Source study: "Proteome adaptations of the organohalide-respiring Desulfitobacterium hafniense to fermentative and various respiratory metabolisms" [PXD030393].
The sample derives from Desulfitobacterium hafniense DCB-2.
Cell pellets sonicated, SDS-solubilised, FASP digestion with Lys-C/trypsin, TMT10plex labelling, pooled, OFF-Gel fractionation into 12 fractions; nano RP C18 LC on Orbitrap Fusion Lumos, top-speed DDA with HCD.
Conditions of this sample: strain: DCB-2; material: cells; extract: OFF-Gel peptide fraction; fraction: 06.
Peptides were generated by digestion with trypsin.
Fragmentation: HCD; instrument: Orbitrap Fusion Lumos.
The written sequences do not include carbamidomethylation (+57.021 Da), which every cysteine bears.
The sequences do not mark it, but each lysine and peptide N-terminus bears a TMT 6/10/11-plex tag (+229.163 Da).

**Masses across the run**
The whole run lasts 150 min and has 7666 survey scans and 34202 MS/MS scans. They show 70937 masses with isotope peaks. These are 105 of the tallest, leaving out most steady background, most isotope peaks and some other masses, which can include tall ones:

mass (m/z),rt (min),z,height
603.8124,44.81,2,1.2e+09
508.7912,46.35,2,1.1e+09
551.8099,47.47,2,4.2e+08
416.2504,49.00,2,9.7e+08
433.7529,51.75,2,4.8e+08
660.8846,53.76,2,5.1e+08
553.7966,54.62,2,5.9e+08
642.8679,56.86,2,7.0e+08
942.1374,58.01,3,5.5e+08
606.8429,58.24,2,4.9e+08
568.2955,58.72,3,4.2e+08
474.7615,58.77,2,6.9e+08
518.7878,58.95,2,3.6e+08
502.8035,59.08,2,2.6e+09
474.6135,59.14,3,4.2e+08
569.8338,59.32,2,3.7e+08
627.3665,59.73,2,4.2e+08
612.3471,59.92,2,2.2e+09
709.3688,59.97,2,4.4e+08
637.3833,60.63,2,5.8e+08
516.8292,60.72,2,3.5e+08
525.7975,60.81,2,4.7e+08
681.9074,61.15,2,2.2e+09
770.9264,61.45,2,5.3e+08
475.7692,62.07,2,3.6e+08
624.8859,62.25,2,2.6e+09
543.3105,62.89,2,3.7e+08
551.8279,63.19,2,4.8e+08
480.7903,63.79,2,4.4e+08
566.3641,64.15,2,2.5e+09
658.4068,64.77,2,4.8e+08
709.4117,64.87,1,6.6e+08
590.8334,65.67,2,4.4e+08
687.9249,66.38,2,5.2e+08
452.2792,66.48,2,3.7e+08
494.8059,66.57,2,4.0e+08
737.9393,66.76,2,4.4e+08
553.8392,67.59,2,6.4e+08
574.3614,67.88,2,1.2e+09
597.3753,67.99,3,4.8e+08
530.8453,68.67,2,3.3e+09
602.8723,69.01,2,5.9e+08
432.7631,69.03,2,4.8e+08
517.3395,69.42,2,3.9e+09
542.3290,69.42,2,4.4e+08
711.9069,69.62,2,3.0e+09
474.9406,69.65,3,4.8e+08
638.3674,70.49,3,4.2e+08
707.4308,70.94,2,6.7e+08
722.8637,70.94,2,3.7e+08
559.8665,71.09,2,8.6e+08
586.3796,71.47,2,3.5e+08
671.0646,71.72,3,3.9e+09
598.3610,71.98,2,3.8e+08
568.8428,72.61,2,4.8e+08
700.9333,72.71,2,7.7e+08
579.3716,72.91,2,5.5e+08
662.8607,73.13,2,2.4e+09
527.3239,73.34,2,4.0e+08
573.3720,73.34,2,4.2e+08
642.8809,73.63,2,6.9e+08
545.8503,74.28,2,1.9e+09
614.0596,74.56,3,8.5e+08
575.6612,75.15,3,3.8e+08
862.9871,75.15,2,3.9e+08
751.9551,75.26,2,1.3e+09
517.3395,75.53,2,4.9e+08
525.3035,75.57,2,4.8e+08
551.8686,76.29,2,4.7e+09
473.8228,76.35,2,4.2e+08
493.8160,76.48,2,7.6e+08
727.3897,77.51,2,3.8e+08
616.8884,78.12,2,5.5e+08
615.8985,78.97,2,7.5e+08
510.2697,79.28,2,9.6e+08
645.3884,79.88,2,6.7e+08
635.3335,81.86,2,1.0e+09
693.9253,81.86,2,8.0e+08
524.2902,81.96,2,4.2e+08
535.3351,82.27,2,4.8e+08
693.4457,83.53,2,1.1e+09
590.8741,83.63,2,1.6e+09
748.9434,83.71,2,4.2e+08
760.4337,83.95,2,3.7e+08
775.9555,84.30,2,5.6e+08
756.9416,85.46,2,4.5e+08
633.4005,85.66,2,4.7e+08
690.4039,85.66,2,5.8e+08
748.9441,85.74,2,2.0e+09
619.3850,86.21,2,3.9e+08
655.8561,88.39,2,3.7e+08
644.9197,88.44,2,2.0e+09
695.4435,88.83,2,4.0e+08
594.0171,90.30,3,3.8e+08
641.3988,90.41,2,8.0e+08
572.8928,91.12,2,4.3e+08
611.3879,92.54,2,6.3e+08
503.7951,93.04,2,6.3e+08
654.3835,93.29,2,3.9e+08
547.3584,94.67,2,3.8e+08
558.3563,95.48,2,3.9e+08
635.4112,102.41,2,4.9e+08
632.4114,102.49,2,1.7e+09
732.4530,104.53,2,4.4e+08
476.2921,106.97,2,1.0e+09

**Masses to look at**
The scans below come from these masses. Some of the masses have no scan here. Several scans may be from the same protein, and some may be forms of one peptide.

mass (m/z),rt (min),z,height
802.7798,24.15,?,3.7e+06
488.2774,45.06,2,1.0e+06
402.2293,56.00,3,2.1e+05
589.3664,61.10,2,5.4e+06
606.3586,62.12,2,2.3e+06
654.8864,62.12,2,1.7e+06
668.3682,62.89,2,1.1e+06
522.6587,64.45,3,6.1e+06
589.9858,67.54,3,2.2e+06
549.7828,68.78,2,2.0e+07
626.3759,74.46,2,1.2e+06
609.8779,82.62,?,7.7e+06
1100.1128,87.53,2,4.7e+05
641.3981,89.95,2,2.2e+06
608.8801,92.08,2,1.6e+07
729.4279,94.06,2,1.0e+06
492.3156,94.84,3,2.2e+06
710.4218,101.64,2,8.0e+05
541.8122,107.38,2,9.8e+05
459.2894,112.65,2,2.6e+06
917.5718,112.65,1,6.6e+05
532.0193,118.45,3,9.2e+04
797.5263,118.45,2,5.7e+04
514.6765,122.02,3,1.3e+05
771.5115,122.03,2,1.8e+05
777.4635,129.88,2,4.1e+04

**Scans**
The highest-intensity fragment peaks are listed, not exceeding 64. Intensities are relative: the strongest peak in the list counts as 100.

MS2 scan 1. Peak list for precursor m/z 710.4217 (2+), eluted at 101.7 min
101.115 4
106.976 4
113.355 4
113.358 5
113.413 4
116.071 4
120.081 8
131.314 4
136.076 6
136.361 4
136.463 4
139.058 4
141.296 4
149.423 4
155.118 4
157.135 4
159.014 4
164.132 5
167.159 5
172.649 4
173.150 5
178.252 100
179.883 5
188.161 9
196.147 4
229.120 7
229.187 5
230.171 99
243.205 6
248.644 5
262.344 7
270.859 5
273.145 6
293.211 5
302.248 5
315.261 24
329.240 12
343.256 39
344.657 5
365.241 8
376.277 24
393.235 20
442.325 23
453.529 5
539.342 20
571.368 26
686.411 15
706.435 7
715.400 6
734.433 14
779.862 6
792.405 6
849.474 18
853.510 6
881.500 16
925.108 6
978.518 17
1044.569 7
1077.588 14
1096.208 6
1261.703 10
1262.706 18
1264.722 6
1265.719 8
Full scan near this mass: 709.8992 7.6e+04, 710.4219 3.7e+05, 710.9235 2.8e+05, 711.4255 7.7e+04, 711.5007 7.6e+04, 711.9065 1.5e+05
Interpretation: LVEYFYK (confidence 0.99)
Source protein: Glutamine--fructose-6-phosphate aminotransferase [isomerizing] (glmS, B8FX13)
Fragment assignments: Imm-F 120.08 | Imm-Y 136.08 | whole tag 230.17 | a(1) 315.26 | b(1) 343.26 | y(1) 376.28 | b(2) 442.33 | y(2) 539.34 | b(3) 571.37 | y(3) 686.41 | a(4) 706.44 | b(4) 734.43 | y(4) 849.47 | a(5) 853.51 | b(5) 881.50 | y(5) 978.52 | b(6) 1044.57 | y(6) 1077.59

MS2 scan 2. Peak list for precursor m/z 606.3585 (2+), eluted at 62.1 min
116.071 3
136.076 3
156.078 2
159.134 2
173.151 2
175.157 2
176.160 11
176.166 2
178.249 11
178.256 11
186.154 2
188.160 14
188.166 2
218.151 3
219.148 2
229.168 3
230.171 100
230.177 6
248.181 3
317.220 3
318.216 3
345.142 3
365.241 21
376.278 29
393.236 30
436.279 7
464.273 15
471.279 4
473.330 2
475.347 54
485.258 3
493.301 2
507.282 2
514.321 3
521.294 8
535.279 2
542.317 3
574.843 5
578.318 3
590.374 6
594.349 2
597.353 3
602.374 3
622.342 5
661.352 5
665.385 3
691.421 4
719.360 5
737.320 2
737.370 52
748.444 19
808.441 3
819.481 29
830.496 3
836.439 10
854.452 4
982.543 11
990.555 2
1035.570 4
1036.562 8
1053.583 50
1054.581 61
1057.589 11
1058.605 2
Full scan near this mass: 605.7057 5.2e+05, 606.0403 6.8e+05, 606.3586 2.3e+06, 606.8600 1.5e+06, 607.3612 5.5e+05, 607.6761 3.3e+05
Interpretation: FSGTDVK (confidence 0.98)
Source protein: Peptidase T (pepT, B8G1J0)
Fragment assignments: whole tag 230.17 | y(1) 376.28 | a(2) 436.28 | b(2) 464.27 | y(2) 475.35 | a(3) 493.30 | b(3) 521.29 | y(3) 590.37 | a(4) 594.35 | precursor-H2O^2 597.35 | b(4) 622.34 | y(4) 691.42 | b(5)-H2O 719.36 | b(5) 737.37 | y(5) 748.44 | a(6) 808.44 | b(6) 836.44

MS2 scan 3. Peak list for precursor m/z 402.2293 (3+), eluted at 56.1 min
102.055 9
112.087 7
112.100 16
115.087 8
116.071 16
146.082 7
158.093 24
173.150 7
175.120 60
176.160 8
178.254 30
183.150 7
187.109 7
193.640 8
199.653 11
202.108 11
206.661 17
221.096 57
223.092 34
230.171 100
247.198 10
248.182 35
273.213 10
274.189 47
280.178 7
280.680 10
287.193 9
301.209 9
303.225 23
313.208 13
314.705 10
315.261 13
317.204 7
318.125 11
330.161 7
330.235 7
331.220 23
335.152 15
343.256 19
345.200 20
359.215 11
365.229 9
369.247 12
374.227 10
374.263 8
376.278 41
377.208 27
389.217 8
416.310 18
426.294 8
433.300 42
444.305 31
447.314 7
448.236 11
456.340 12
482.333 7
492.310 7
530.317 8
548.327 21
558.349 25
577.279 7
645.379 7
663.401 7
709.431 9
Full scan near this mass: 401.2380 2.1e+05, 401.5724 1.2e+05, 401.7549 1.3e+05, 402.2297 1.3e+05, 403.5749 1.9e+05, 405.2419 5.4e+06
Interpretation: RIEELCR (confidence 0.90)
Source protein: Transcriptional regulator, XRE family (Dhaf_0506, B8FU24)
Fragment assignments: Imm-E 102.06 | Imm-R-NH3 112.09 | y(1)-NH3 158.09 | y(1) 175.12 | b(1)^2 193.64 | whole tag 230.17 | b(3)^2 314.71 | y(2)-NH3 318.13 | y(2) 335.15 | y(3) 448.24 | b(2)-NH3 482.33 | y(4) 577.28

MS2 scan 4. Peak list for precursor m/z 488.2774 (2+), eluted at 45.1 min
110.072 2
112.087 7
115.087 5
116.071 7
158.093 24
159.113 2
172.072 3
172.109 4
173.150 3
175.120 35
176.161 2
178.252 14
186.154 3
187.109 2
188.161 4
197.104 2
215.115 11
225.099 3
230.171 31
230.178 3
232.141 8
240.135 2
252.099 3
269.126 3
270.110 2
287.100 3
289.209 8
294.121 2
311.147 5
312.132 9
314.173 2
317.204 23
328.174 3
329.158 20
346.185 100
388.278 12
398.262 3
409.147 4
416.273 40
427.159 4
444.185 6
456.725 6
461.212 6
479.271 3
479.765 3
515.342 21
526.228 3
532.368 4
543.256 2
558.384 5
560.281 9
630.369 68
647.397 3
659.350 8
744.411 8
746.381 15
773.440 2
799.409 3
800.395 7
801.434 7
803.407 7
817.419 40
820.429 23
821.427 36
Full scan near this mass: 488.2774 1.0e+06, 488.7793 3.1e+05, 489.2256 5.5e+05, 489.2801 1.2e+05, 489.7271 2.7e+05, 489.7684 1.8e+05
Interpretation: SVVDNGR (confidence 0.99)
Source protein: DNA gyrase subunit B (gyrB, B8FXX0)
Fragment assignments: Imm-R-NH3 112.09 | y(1)-NH3 158.09 | NG internal 172.07 | y(1) 175.12 | y(2)-NH3 215.12 | whole tag 230.17 | y(2) 232.14 | DNG internal 287.10 | a(1) 289.21 | VVD internal 314.17 | b(1) 317.20 | y(3)-H2O 328.17 | y(3)-NH3 329.16 | y(3) 346.19 | a(2) 388.28 | b(2)-H2O 398.26 | b(2) 416.27 | y(4)-NH3 444.19 | y(4) 461.21 | precursor-H2O^2 479.27 | precursor-NH3^2 479.77 | b(3) 515.34 | y(5)-NH3 543.26 | y(5) 560.28 | b(4) 630.37 | y(6) 659.35 | b(5) 744.41 | a(6) 773.44 | b(6) 801.43

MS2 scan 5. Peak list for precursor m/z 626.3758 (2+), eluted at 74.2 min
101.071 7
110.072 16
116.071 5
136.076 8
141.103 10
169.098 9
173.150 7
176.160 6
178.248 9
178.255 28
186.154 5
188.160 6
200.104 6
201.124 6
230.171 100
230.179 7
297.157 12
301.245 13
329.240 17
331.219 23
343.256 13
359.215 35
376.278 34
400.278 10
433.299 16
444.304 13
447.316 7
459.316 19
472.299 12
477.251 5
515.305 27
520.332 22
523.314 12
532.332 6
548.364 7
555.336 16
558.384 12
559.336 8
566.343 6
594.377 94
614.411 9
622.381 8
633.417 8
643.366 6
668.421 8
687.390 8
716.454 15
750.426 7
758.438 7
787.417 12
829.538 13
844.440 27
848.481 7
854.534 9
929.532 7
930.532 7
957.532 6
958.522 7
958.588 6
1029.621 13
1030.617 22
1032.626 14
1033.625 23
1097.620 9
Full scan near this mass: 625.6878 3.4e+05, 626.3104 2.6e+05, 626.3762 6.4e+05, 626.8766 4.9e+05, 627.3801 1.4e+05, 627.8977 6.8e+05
Interpretation: ELM[+15.9949]ISGK (confidence 0.90)
Source protein: GCN5-related N-acetyltransferase (Dhaf_2686, B8FWA0)
Fragment assignments: whole tag 230.17 | a(1) 331.22 | b(1) 359.22 | y(1) 376.28 | y(2) 433.30 | a(2) 444.30 | b(2) 472.30 | y(3) 520.33 | b(3)-CH4SO 555.34 | precursor-CH4SO^2 594.38 | y(4) 633.42 | b(4)-CH4SO 668.42 | y(5)-CH4SO 716.45 | y(6)-CH4SO 829.54

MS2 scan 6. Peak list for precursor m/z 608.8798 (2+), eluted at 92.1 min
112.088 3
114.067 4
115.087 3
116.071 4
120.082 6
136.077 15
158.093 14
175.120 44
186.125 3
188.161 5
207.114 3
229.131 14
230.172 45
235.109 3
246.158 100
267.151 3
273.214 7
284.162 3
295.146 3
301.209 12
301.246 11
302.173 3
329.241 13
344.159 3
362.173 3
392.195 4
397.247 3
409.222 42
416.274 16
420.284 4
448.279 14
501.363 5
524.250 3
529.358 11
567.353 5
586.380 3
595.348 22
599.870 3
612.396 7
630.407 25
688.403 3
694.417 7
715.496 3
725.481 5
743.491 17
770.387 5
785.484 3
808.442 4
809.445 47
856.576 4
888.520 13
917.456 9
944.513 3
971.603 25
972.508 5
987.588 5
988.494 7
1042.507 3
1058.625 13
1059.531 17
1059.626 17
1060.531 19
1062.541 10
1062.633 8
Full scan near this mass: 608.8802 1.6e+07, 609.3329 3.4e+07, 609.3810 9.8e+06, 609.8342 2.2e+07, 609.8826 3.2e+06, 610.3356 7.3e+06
Interpretation: VSITLIDAR (confidence 0.99)
Source protein: DNA gyrase subunit B (gyrB, B8FXX0)
Fragment assignments: Imm-R-NH3 112.09 | y(1)-NH3 158.09 | y(1) 175.12 | y(2)-NH3 229.13 | whole tag 230.17 | y(2) 246.16 | SIT-H2O internal 284.16 | a(1) 301.25 | SIT internal 302.17 | b(1) 329.24 | y(3)-NH3 344.16 | b(2) 416.27 | a(3) 501.36 | b(3) 529.36 | precursor-H2O^2 599.87 | b(4)-H2O 612.40 | b(4) 630.41 | y(6) 688.40 | a(5) 715.50 | b(5)-H2O 725.48 | b(5) 743.49 | b(6) 856.58 | y(8) 888.52 | b(7) 971.60
Apparently also in the isolation window: AFFVDYAR (2+), giving y(3) 409.22 | b(2) 448.28 | y(4) 524.25 | b(3) 595.35 | b(4) 694.42 | y(6) 770.39 | b(5) 809.45 | y(7) 917.46 | b(6) 972.51

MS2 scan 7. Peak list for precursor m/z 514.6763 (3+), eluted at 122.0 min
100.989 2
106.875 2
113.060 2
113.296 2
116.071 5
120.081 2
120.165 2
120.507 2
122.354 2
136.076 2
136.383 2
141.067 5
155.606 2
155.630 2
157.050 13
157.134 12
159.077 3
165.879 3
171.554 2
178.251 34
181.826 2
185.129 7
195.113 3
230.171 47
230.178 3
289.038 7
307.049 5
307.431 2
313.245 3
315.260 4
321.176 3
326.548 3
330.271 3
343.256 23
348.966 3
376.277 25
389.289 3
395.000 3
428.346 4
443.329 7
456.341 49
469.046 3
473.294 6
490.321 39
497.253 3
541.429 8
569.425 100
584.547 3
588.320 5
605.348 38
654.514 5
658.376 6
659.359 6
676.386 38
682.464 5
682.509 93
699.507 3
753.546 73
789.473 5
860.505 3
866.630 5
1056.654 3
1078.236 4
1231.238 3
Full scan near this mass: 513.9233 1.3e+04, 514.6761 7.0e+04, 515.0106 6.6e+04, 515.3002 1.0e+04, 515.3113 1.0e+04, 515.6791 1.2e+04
Interpretation: LLLLALADNK (confidence 0.99)
Source protein: GCN5-related N-acetyltransferase (Dhaf_2686, B8FWA0)
Fragment assignments: LA-CO internal 157.13 | LA internal 185.13 | whole tag 230.17 | a(1) 315.26 | b(1) 343.26 | y(1) 376.28 | a(2) 428.35 | b(2) 456.34 | y(2)-NH3 473.29 | y(2) 490.32 | a(3) 541.43 | b(3) 569.43 | y(3)-NH3 588.32 | y(3) 605.35 | a(4) 654.51 | y(4)-H2O 658.38 | y(4)-NH3 659.36 | y(4) 676.39 | b(4) 682.51 | b(5) 753.55 | y(5) 789.47 | y(6) 860.51 | b(6) 866.63

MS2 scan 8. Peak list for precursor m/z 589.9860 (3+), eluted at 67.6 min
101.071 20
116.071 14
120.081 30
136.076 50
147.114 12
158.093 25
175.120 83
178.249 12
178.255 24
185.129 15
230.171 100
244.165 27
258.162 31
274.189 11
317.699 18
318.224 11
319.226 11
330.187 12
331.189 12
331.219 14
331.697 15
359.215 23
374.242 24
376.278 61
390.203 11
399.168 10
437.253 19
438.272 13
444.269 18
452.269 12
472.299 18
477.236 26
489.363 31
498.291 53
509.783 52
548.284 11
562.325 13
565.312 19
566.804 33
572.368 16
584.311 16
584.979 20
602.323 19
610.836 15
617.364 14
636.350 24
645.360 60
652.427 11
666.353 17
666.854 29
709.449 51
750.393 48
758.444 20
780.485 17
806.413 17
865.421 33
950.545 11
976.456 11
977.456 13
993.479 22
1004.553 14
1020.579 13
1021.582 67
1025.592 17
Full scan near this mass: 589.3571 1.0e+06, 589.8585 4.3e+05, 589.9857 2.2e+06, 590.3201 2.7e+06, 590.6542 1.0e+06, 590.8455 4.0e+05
Interpretation: REFIQDNAQYVR (confidence 0.99)
Source protein: DNA gyrase subunit B (gyrB, B8FXX0)
Fragment assignments: Imm-Q 101.07 | Imm-F 120.08 | Imm-Y 136.08 | y(1)-NH3 158.09 | y(1) 175.12 | whole tag 230.17 | b(2)^2 258.16 | y(2) 274.19 | b(3)^2 331.70 | EFI internal 390.20 | y(3) 437.25 | b(5)^2 452.27 | b(2)-NH3 498.29 | b(6)^2 509.78 | y(4)-NH3 548.28 | y(4) 565.31 | b(7)^2 566.80 | precursor-NH3^3 584.31 | b(8)^2 602.32 | y(5) 636.35 | b(3)-NH3 645.36 | b(9)^2 666.35 | y(6) 750.39 | b(4)-NH3 758.44 | y(7) 865.42 | y(8)-NH3 976.46 | y(8)-NH3 iso1 977.46 | y(8) 993.48

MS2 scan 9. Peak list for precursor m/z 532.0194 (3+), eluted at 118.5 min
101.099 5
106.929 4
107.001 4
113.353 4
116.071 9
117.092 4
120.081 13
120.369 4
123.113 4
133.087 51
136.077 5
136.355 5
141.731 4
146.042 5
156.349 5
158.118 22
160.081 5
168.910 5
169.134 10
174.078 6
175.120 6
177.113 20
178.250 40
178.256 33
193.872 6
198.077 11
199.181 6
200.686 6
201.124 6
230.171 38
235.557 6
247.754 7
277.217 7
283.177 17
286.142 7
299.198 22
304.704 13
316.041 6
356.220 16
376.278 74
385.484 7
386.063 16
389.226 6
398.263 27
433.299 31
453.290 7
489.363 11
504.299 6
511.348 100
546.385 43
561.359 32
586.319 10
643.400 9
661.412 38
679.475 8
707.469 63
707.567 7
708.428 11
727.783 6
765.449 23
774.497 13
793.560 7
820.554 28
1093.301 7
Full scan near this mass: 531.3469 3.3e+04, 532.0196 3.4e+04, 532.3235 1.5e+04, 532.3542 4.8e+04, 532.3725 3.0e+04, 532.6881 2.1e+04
Interpretation: PAIPVLLDGLK (confidence 0.99)
Source protein: Glutamine--fructose-6-phosphate aminotransferase [isomerizing] (glmS, B8FX13)
Fragment assignments: whole tag 230.17 | LDG internal 286.14 | y(1) 376.28 | b(2) 398.26 | y(2) 489.36 | b(3) 511.35 | y(3) 546.39 | y(4)-H2O 643.40 | y(4) 661.41 | a(5) 679.48 | b(5) 707.47 | y(5) 774.50 | b(6) 820.55

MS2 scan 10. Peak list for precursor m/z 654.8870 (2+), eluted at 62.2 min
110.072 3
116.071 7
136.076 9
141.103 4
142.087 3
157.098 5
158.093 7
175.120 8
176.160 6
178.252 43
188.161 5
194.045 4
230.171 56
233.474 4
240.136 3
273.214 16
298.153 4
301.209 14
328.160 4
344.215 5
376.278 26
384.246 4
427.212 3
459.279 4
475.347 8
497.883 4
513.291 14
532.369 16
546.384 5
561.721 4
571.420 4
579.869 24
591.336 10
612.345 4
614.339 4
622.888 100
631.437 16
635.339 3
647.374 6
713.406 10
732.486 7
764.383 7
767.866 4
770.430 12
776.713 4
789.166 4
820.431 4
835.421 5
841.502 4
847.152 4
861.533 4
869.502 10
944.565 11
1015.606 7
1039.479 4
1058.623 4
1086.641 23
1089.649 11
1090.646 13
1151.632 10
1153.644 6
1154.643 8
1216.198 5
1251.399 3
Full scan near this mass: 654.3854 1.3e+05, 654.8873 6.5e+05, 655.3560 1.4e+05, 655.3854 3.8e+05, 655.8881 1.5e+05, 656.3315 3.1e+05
Interpretation: AM[+15.9949]ETVGVK (confidence 0.99)
Source protein: Peptidase T (pepT, B8G1J0)
Fragment assignments: whole tag 230.17 | a(1) 273.21 | b(1) 301.21 | y(1) 376.28 | b(2)-CH4SO 384.25 | y(2) 475.35 | b(3)-CH4SO 513.29 | y(3) 532.37 | b(4)-CH4SO 614.34 | precursor-CH4SO^2 622.89 | y(4) 631.44 | b(5)-CH4SO 713.41 | y(5) 732.49 | b(6)-CH4SO 770.43 | y(6) 861.53 | b(7)-CH4SO 869.50 | y(7)-CH4SO 944.57

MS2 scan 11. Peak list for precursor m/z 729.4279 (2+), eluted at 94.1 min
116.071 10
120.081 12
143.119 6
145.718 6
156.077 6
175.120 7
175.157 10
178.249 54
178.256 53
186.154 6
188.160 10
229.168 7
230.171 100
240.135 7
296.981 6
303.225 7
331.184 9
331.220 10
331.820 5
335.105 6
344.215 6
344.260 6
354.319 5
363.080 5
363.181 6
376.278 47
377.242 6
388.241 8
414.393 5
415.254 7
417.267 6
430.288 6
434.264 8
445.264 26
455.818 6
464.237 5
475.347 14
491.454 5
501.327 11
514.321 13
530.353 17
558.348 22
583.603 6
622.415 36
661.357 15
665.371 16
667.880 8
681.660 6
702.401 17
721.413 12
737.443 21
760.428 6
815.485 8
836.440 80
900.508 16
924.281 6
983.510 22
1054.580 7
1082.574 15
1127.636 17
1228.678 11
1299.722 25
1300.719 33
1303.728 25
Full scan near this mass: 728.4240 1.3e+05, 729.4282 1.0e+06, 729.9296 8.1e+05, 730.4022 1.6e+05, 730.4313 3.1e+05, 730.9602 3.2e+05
Interpretation: TGGIYDFVK (confidence 0.99)
Source protein: DNA gyrase subunit B (gyrB, B8FXX0)
Fragment assignments: Imm-F 120.08 | whole tag 230.17 | a(1) 303.23 | b(1) 331.22 | y(1) 376.28 | b(2) 388.24 | a(3) 417.27 | b(3) 445.26 | y(2) 475.35 | a(4) 530.35 | b(4) 558.35 | y(3) 622.42 | b(5) 721.41 | y(4) 737.44 | b(6) 836.44 | y(5) 900.51 | b(7) 983.51 | a(8) 1054.58 | b(8) 1082.57 | y(8) 1127.64

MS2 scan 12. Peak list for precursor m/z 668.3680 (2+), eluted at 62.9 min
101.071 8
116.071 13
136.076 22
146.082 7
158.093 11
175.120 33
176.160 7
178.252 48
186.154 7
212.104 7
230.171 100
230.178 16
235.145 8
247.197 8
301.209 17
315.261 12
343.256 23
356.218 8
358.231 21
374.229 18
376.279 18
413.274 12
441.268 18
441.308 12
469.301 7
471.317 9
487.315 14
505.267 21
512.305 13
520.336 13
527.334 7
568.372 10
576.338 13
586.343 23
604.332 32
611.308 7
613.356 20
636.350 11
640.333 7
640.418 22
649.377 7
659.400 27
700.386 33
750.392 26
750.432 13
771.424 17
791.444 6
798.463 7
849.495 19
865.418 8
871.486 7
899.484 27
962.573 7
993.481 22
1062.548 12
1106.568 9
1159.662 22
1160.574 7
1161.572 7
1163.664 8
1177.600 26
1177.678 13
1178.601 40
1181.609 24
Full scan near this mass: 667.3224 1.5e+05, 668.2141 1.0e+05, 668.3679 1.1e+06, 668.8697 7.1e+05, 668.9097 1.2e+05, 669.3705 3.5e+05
Compared with scan 8, the neutral mass is about 432.21 Da lighter. Shared peaks include scan 8's y(1), y(5), y(6), y(7) and y(8).
Interpretation: IQDNAQYVR (confidence 0.99)
Source protein: DNA gyrase subunit B (gyrB, B8FXX0)
Fragment assignments: Imm-Q 101.07 | Imm-Y 136.08 | y(1)-NH3 158.09 | y(1) 175.12 | whole tag 230.17 | a(1) 315.26 | b(1) 343.26 | b(2) 471.32 | b(3) 586.34 | y(5) 636.35 | b(4) 700.39 | y(6) 750.39 | b(5) 771.42 | y(7) 865.42 | a(6) 871.49 | b(6) 899.48 | y(8) 993.48 | b(7) 1062.55

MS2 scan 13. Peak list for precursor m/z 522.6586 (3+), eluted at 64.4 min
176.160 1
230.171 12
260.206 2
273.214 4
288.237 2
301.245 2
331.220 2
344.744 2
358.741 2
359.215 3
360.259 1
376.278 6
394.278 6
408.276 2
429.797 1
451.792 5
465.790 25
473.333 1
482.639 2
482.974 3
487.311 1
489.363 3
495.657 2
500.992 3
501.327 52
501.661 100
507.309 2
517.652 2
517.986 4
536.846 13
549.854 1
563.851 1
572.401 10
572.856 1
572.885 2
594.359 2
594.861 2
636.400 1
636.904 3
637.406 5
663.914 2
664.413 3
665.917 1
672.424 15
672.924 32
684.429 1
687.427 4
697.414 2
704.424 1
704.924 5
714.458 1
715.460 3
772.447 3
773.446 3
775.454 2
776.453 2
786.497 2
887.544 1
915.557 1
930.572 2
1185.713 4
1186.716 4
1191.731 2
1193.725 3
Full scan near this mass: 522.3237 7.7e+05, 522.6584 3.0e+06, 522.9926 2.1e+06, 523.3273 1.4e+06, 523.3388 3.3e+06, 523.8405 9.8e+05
Interpretation: EKVDM[+15.9949]IK (confidence 0.90)
Source protein: Acriflavin resistance protein (Dhaf_4520, B8FWM3)
Fragment assignments: whole tag 230.17 | a(1) 331.22 | b(2)^2 358.74 | b(1) 359.22 | y(1) 376.28 | b(3)^2 408.28 | b(4)^2 465.79 | y(2) 489.36 | precursor-CH4SO^3 501.33 | y(3)-CH4SO 572.40 | y(3) 636.40 | y(4)-CH4SO 687.43 | y(5)-CH4SO 786.50 | b(4) 930.57

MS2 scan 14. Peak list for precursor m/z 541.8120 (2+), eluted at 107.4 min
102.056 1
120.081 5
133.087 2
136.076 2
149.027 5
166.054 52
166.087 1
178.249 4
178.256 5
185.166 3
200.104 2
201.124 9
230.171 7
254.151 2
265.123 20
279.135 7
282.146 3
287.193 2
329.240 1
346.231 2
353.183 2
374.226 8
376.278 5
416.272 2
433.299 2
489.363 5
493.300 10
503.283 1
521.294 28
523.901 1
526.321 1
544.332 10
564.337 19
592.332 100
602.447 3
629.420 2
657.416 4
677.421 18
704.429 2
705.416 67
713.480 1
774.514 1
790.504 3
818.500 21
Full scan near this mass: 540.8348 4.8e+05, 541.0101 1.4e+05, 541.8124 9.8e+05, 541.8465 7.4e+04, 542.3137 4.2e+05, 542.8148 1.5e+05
Interpretation: GSFAILVM[+15.9949] (confidence 0.99)
Source protein: Glutamine--fructose-6-phosphate aminotransferase [isomerizing] (glmS, B8FX13)
Fragment assignments: y(1)-CH4SO 102.06 | Imm-F 120.08 | y(1) 166.05 | y(2)-CH4SO 201.12 | whole tag 230.17 | y(2) 265.12 | b(1) 287.19 | a(2) 346.23 | b(2) 374.23 | a(3) 493.30 | b(3)-H2O 503.28 | b(3) 521.29 | a(4) 564.34 | b(4) 592.33 | a(5) 677.42 | b(5) 705.42 | a(6) 790.50 | b(6) 818.50

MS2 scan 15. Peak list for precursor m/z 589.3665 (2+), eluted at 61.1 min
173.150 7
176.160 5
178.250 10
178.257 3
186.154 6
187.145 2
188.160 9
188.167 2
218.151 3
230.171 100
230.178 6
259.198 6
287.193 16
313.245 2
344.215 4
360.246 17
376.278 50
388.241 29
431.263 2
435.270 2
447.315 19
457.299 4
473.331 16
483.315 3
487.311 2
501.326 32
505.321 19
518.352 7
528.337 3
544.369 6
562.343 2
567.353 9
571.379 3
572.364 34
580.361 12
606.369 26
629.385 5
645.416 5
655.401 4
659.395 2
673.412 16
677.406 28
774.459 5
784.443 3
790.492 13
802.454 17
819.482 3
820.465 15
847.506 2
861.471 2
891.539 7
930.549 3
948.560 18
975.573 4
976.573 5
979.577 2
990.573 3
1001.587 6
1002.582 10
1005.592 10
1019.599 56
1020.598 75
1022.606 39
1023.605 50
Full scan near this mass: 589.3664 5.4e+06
Interpretation: GTLATEK (confidence 0.99)
Source protein: Glutamine--fructose-6-phosphate aminotransferase [isomerizing] (glmS, B8FX13)
Fragment assignments: whole tag 230.17 | a(1) 259.20 | b(1) 287.19 | a(2) 360.25 | y(1) 376.28 | b(2) 388.24 | a(3) 473.33 | b(3)-H2O 483.32 | y(2)-H2O 487.31 | b(3) 501.33 | y(2) 505.32 | a(4) 544.37 | b(4) 572.36 | precursor-H2O^2 580.36 | y(3) 606.37 | a(5) 645.42 | b(5)-H2O 655.40 | y(4)-H2O 659.40 | b(5) 673.41 | y(4) 677.41 | a(6) 774.46 | b(6)-H2O 784.44 | y(5) 790.49 | b(6) 802.45 | y(6) 891.54

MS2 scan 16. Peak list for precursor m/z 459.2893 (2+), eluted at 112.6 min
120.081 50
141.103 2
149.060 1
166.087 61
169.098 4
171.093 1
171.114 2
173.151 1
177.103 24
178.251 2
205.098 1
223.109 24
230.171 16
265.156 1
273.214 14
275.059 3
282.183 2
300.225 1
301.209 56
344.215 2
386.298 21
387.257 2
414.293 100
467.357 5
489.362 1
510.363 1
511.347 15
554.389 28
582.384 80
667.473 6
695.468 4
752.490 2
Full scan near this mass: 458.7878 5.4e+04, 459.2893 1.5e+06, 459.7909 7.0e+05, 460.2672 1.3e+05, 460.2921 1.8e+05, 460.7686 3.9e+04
Interpretation: AIPAIGF (confidence 0.95) / ALPALGF (confidence 0.05)
The sequence fits with Ile and with Leu.
Source protein: Peptidase T (pepT, B8G1J0)
Fragment assignments (top candidate): Imm-F 120.08 | PA-CO internal 141.10 | y(1) 166.09 | PA internal 169.10 | IG internal 171.11 | y(2)-H2O 205.10 | y(2) 223.11 | whole tag 230.17 | a(1) 273.21 | IPA internal 282.18 | b(1) 301.21 | a(2) 386.30 | b(2) 414.29 | b(3) 511.35 | a(4) 554.39 | b(4) 582.38 | a(5) 667.47 | b(5) 695.47 | b(6) 752.49

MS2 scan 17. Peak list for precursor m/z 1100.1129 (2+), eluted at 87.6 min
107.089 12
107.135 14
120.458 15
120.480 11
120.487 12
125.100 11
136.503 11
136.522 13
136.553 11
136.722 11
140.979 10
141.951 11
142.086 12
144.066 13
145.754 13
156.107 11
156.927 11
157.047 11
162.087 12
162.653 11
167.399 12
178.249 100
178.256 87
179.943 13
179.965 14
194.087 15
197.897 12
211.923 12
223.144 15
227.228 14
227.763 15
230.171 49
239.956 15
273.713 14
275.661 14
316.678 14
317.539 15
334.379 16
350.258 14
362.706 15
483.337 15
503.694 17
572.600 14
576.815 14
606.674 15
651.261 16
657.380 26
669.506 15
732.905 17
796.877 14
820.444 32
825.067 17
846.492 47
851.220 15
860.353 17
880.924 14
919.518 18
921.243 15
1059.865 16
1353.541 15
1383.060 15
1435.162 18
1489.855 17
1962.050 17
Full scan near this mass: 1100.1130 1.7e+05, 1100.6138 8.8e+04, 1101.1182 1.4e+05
Interpretation: IQEGYVYGTLPANSTK (confidence 0.60) / another sequence or form (confidence 0.40)
Source protein: Peptidase T (pepT, B8G1J0), if the peptide is right
Fragment assignments: whole tag 230.17 | b(4) 657.38 | b(5) 820.44 | y(6) 846.49 | b(6) 919.52

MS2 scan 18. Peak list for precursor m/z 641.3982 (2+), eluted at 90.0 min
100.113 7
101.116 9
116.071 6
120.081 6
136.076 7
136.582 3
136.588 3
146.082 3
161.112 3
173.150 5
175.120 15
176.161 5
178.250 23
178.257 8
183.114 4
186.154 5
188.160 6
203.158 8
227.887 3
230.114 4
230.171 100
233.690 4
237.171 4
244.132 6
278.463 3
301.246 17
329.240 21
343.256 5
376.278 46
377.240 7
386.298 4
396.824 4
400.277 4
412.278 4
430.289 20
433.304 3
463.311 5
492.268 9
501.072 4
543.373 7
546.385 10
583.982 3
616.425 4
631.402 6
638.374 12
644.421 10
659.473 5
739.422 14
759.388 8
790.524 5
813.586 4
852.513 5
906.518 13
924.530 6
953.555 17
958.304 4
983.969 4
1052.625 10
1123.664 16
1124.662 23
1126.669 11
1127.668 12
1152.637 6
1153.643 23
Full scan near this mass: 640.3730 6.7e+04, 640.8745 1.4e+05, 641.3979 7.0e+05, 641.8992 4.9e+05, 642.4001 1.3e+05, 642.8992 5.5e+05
Interpretation: VTITFDK (confidence 0.60) / another sequence or form (confidence 0.40)
Source protein: FMN-binding domain protein (Dhaf_1780, B8FQD6), if the peptide is right
Fragment assignments: Imm-F 120.08 | whole tag 230.17 | a(1) 301.25 | b(1) 329.24 | y(1) 376.28 | b(2)-H2O 412.28 | b(2) 430.29 | b(3) 543.37 | a(4) 616.43 | y(3) 638.37 | b(4) 644.42 | y(4) 739.42 | y(5) 852.51 | b(6) 906.52 | y(6) 953.56

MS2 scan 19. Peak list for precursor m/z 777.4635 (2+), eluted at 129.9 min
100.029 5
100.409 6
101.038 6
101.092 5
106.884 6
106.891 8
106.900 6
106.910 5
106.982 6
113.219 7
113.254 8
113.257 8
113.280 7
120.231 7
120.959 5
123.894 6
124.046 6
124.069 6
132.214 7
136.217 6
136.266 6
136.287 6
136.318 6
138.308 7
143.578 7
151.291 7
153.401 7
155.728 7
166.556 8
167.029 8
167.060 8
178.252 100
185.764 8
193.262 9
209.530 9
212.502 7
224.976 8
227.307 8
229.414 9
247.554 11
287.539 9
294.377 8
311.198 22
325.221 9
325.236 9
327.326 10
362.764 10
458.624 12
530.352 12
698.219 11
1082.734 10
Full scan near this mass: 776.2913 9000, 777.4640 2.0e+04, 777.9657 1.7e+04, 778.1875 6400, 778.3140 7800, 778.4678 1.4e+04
Interpretation: unknown

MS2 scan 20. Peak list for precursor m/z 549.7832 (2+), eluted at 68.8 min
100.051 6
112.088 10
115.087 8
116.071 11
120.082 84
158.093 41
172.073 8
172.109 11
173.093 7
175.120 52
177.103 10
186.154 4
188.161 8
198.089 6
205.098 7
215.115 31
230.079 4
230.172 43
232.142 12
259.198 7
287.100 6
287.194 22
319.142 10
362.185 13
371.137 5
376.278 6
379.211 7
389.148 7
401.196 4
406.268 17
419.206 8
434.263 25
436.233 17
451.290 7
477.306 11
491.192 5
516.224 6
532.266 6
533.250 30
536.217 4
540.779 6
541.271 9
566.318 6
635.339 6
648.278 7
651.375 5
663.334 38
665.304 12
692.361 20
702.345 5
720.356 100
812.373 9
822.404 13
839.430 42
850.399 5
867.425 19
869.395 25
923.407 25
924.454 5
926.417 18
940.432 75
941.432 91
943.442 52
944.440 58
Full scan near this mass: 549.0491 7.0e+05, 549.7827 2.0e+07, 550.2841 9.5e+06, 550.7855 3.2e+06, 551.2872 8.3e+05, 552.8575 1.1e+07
Interpretation: GFDNGFGR (confidence 0.98)
Source protein: Acriflavin resistance protein (Dhaf_4520, B8FWM3)
Fragment assignments: Imm-R-NH3 112.09 | Imm-F 120.08 | y(1)-NH3 158.09 | NG internal 172.07 | y(1) 175.12 | GF-CO internal 177.10 | GF internal 205.10 | y(2)-NH3 215.12 | DN internal 230.08 | whole tag 230.17 | y(2) 232.14 | a(1) 259.20 | DNG internal 287.10 | b(1) 287.19 | NGF internal 319.14 | y(3)-NH3 362.19 | y(3) 379.21 | a(2) 406.27 | y(4)-NH3 419.21 | b(2) 434.26 | y(4) 436.23 | y(5)-NH3 533.25 | precursor-H2O^2 540.78 | precursor-NH3^2 541.27 | a(4) 635.34 | y(6)-NH3 648.28 | b(4) 663.33 | y(6) 665.30 | a(5) 692.36 | b(5)-H2O 702.35 | b(5) 720.36 | y(7) 812.37 | a(6) 839.43 | b(6)-NH3 850.40 | b(6) 867.43 | b(7) 924.45

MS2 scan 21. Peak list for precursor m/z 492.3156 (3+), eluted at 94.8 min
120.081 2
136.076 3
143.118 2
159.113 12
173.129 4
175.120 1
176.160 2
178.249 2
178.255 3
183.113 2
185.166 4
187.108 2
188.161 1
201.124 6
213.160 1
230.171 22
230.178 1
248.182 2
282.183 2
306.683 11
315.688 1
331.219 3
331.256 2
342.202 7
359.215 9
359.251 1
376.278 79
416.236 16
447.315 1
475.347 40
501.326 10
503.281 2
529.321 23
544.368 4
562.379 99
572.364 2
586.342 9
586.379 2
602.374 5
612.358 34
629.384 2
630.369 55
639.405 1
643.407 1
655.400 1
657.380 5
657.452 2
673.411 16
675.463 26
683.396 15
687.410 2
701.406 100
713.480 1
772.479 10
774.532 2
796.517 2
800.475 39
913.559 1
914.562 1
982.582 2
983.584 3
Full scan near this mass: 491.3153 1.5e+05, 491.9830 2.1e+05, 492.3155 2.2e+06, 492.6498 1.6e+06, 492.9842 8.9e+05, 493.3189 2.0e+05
Interpretation: EGLTAVISVK (confidence 0.99)
Source protein: DNA gyrase subunit B (gyrB, B8FXX0)
Fragment assignments: SV-CO internal 159.11 | IS-CO internal 173.13 | IS-H2O internal 183.11 | VI-CO internal 185.17 | SV internal 187.11 | IS internal 201.12 | VI internal 213.16 | whole tag 230.17 | a(1) 331.22 | b(1) 359.22 | y(1)-NH3 359.25 | y(1) 376.28 | b(2) 416.24 | y(2) 475.35 | a(3) 501.33 | b(3) 529.32 | y(3)-H2O 544.37 | y(3) 562.38 | a(4) 602.37 | b(4)-H2O 612.36 | b(4) 630.37 | y(4)-H2O 657.45 | a(5) 673.41 | y(4) 675.46 | b(5)-H2O 683.40 | b(5) 701.41 | a(6) 772.48 | y(5) 774.53 | b(6) 800.48 | b(7) 913.56 | b(7) iso1 914.56 | b(8)-H2O 982.58

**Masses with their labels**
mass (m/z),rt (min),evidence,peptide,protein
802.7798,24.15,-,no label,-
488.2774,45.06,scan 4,SVVDNGR,gyrB
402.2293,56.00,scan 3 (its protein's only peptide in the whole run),RIEELCR,"Transcriptional regulator, XRE family (B8FU24) (rests on one peptide)"
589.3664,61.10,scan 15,GTLATEK,glmS
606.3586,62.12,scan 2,FSGTDVK,pepT
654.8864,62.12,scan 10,AM[+15.9949]ETVGVK,pepT
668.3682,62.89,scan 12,IQDNAQYVR,gyrB
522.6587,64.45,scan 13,EKVDM[+15.9949]IK,Acriflavin resistance protein (B8FWM3)
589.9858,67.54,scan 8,REFIQDNAQYVR,gyrB
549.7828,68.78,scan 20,GFDNGFGR,Acriflavin resistance protein (B8FWM3)
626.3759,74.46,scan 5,ELM[+15.9949]ISGK,GCN5-related N-acetyltransferase (B8FWA0)
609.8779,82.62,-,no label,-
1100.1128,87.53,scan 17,IQEGYVYGTLPANSTK (uncertain),"pepT, if the peptide is right"
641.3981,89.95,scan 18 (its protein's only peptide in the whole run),VTITFDK (uncertain),"FMN-binding domain protein (B8FQD6), if the peptide is right (rests on one peptide)"
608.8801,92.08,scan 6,VSITLIDAR,gyrB
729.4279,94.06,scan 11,TGGIYDFVK,gyrB
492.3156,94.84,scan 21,EGLTAVISVK,gyrB
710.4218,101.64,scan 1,LVEYFYK,glmS
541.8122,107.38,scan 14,GSFAILVM[+15.9949],glmS
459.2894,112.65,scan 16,AIPAIGF,pepT
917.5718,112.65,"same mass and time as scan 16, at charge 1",AIPAIGF,pepT
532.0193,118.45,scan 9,PAIPVLLDGLK,glmS
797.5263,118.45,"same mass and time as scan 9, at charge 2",PAIPVLLDGLK,glmS
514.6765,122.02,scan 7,LLLLALADNK,GCN5-related N-acetyltransferase (B8FWA0)
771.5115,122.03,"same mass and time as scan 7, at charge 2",LLLLALADNK,GCN5-related N-acetyltransferase (B8FWA0)
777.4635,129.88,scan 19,no label,-

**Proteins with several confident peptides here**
- Scans 1, 9, 14 and 15: 4 peptides of Glutamine--fructose-6-phosphate aminotransferase [isomerizing] (glmS, B8FX13). These scans cover residues 12-22, 132-138, 154-161 and 422-428 of its 607 residues.
- Scans 2, 10 and 16: 3 peptides of Peptidase T (pepT, B8G1J0). These scans cover residues 68-74, 84-90 and 339-346 of its 410 residues. Scan 17 may belong here too.
- Scans 4, 6, 8, 11, 12 and 21: 6 peptides of DNA gyrase subunit B (gyrB, B8FXX0). These scans cover residues 80-86, 212-220, 230-238, 328-337 and 629-640 of its 644 residues.
- Scans 5 and 7: 2 peptides of GCN5-related N-acetyltransferase (Dhaf_2686, B8FWA0). These scans cover residues 67-76 and 160-166 of its 178 residues.
- Scans 13 and 20: 2 peptides of Acriflavin resistance protein (Dhaf_4520, B8FWM3). These scans cover residues 110-116 and 510-517 of its 1043 residues.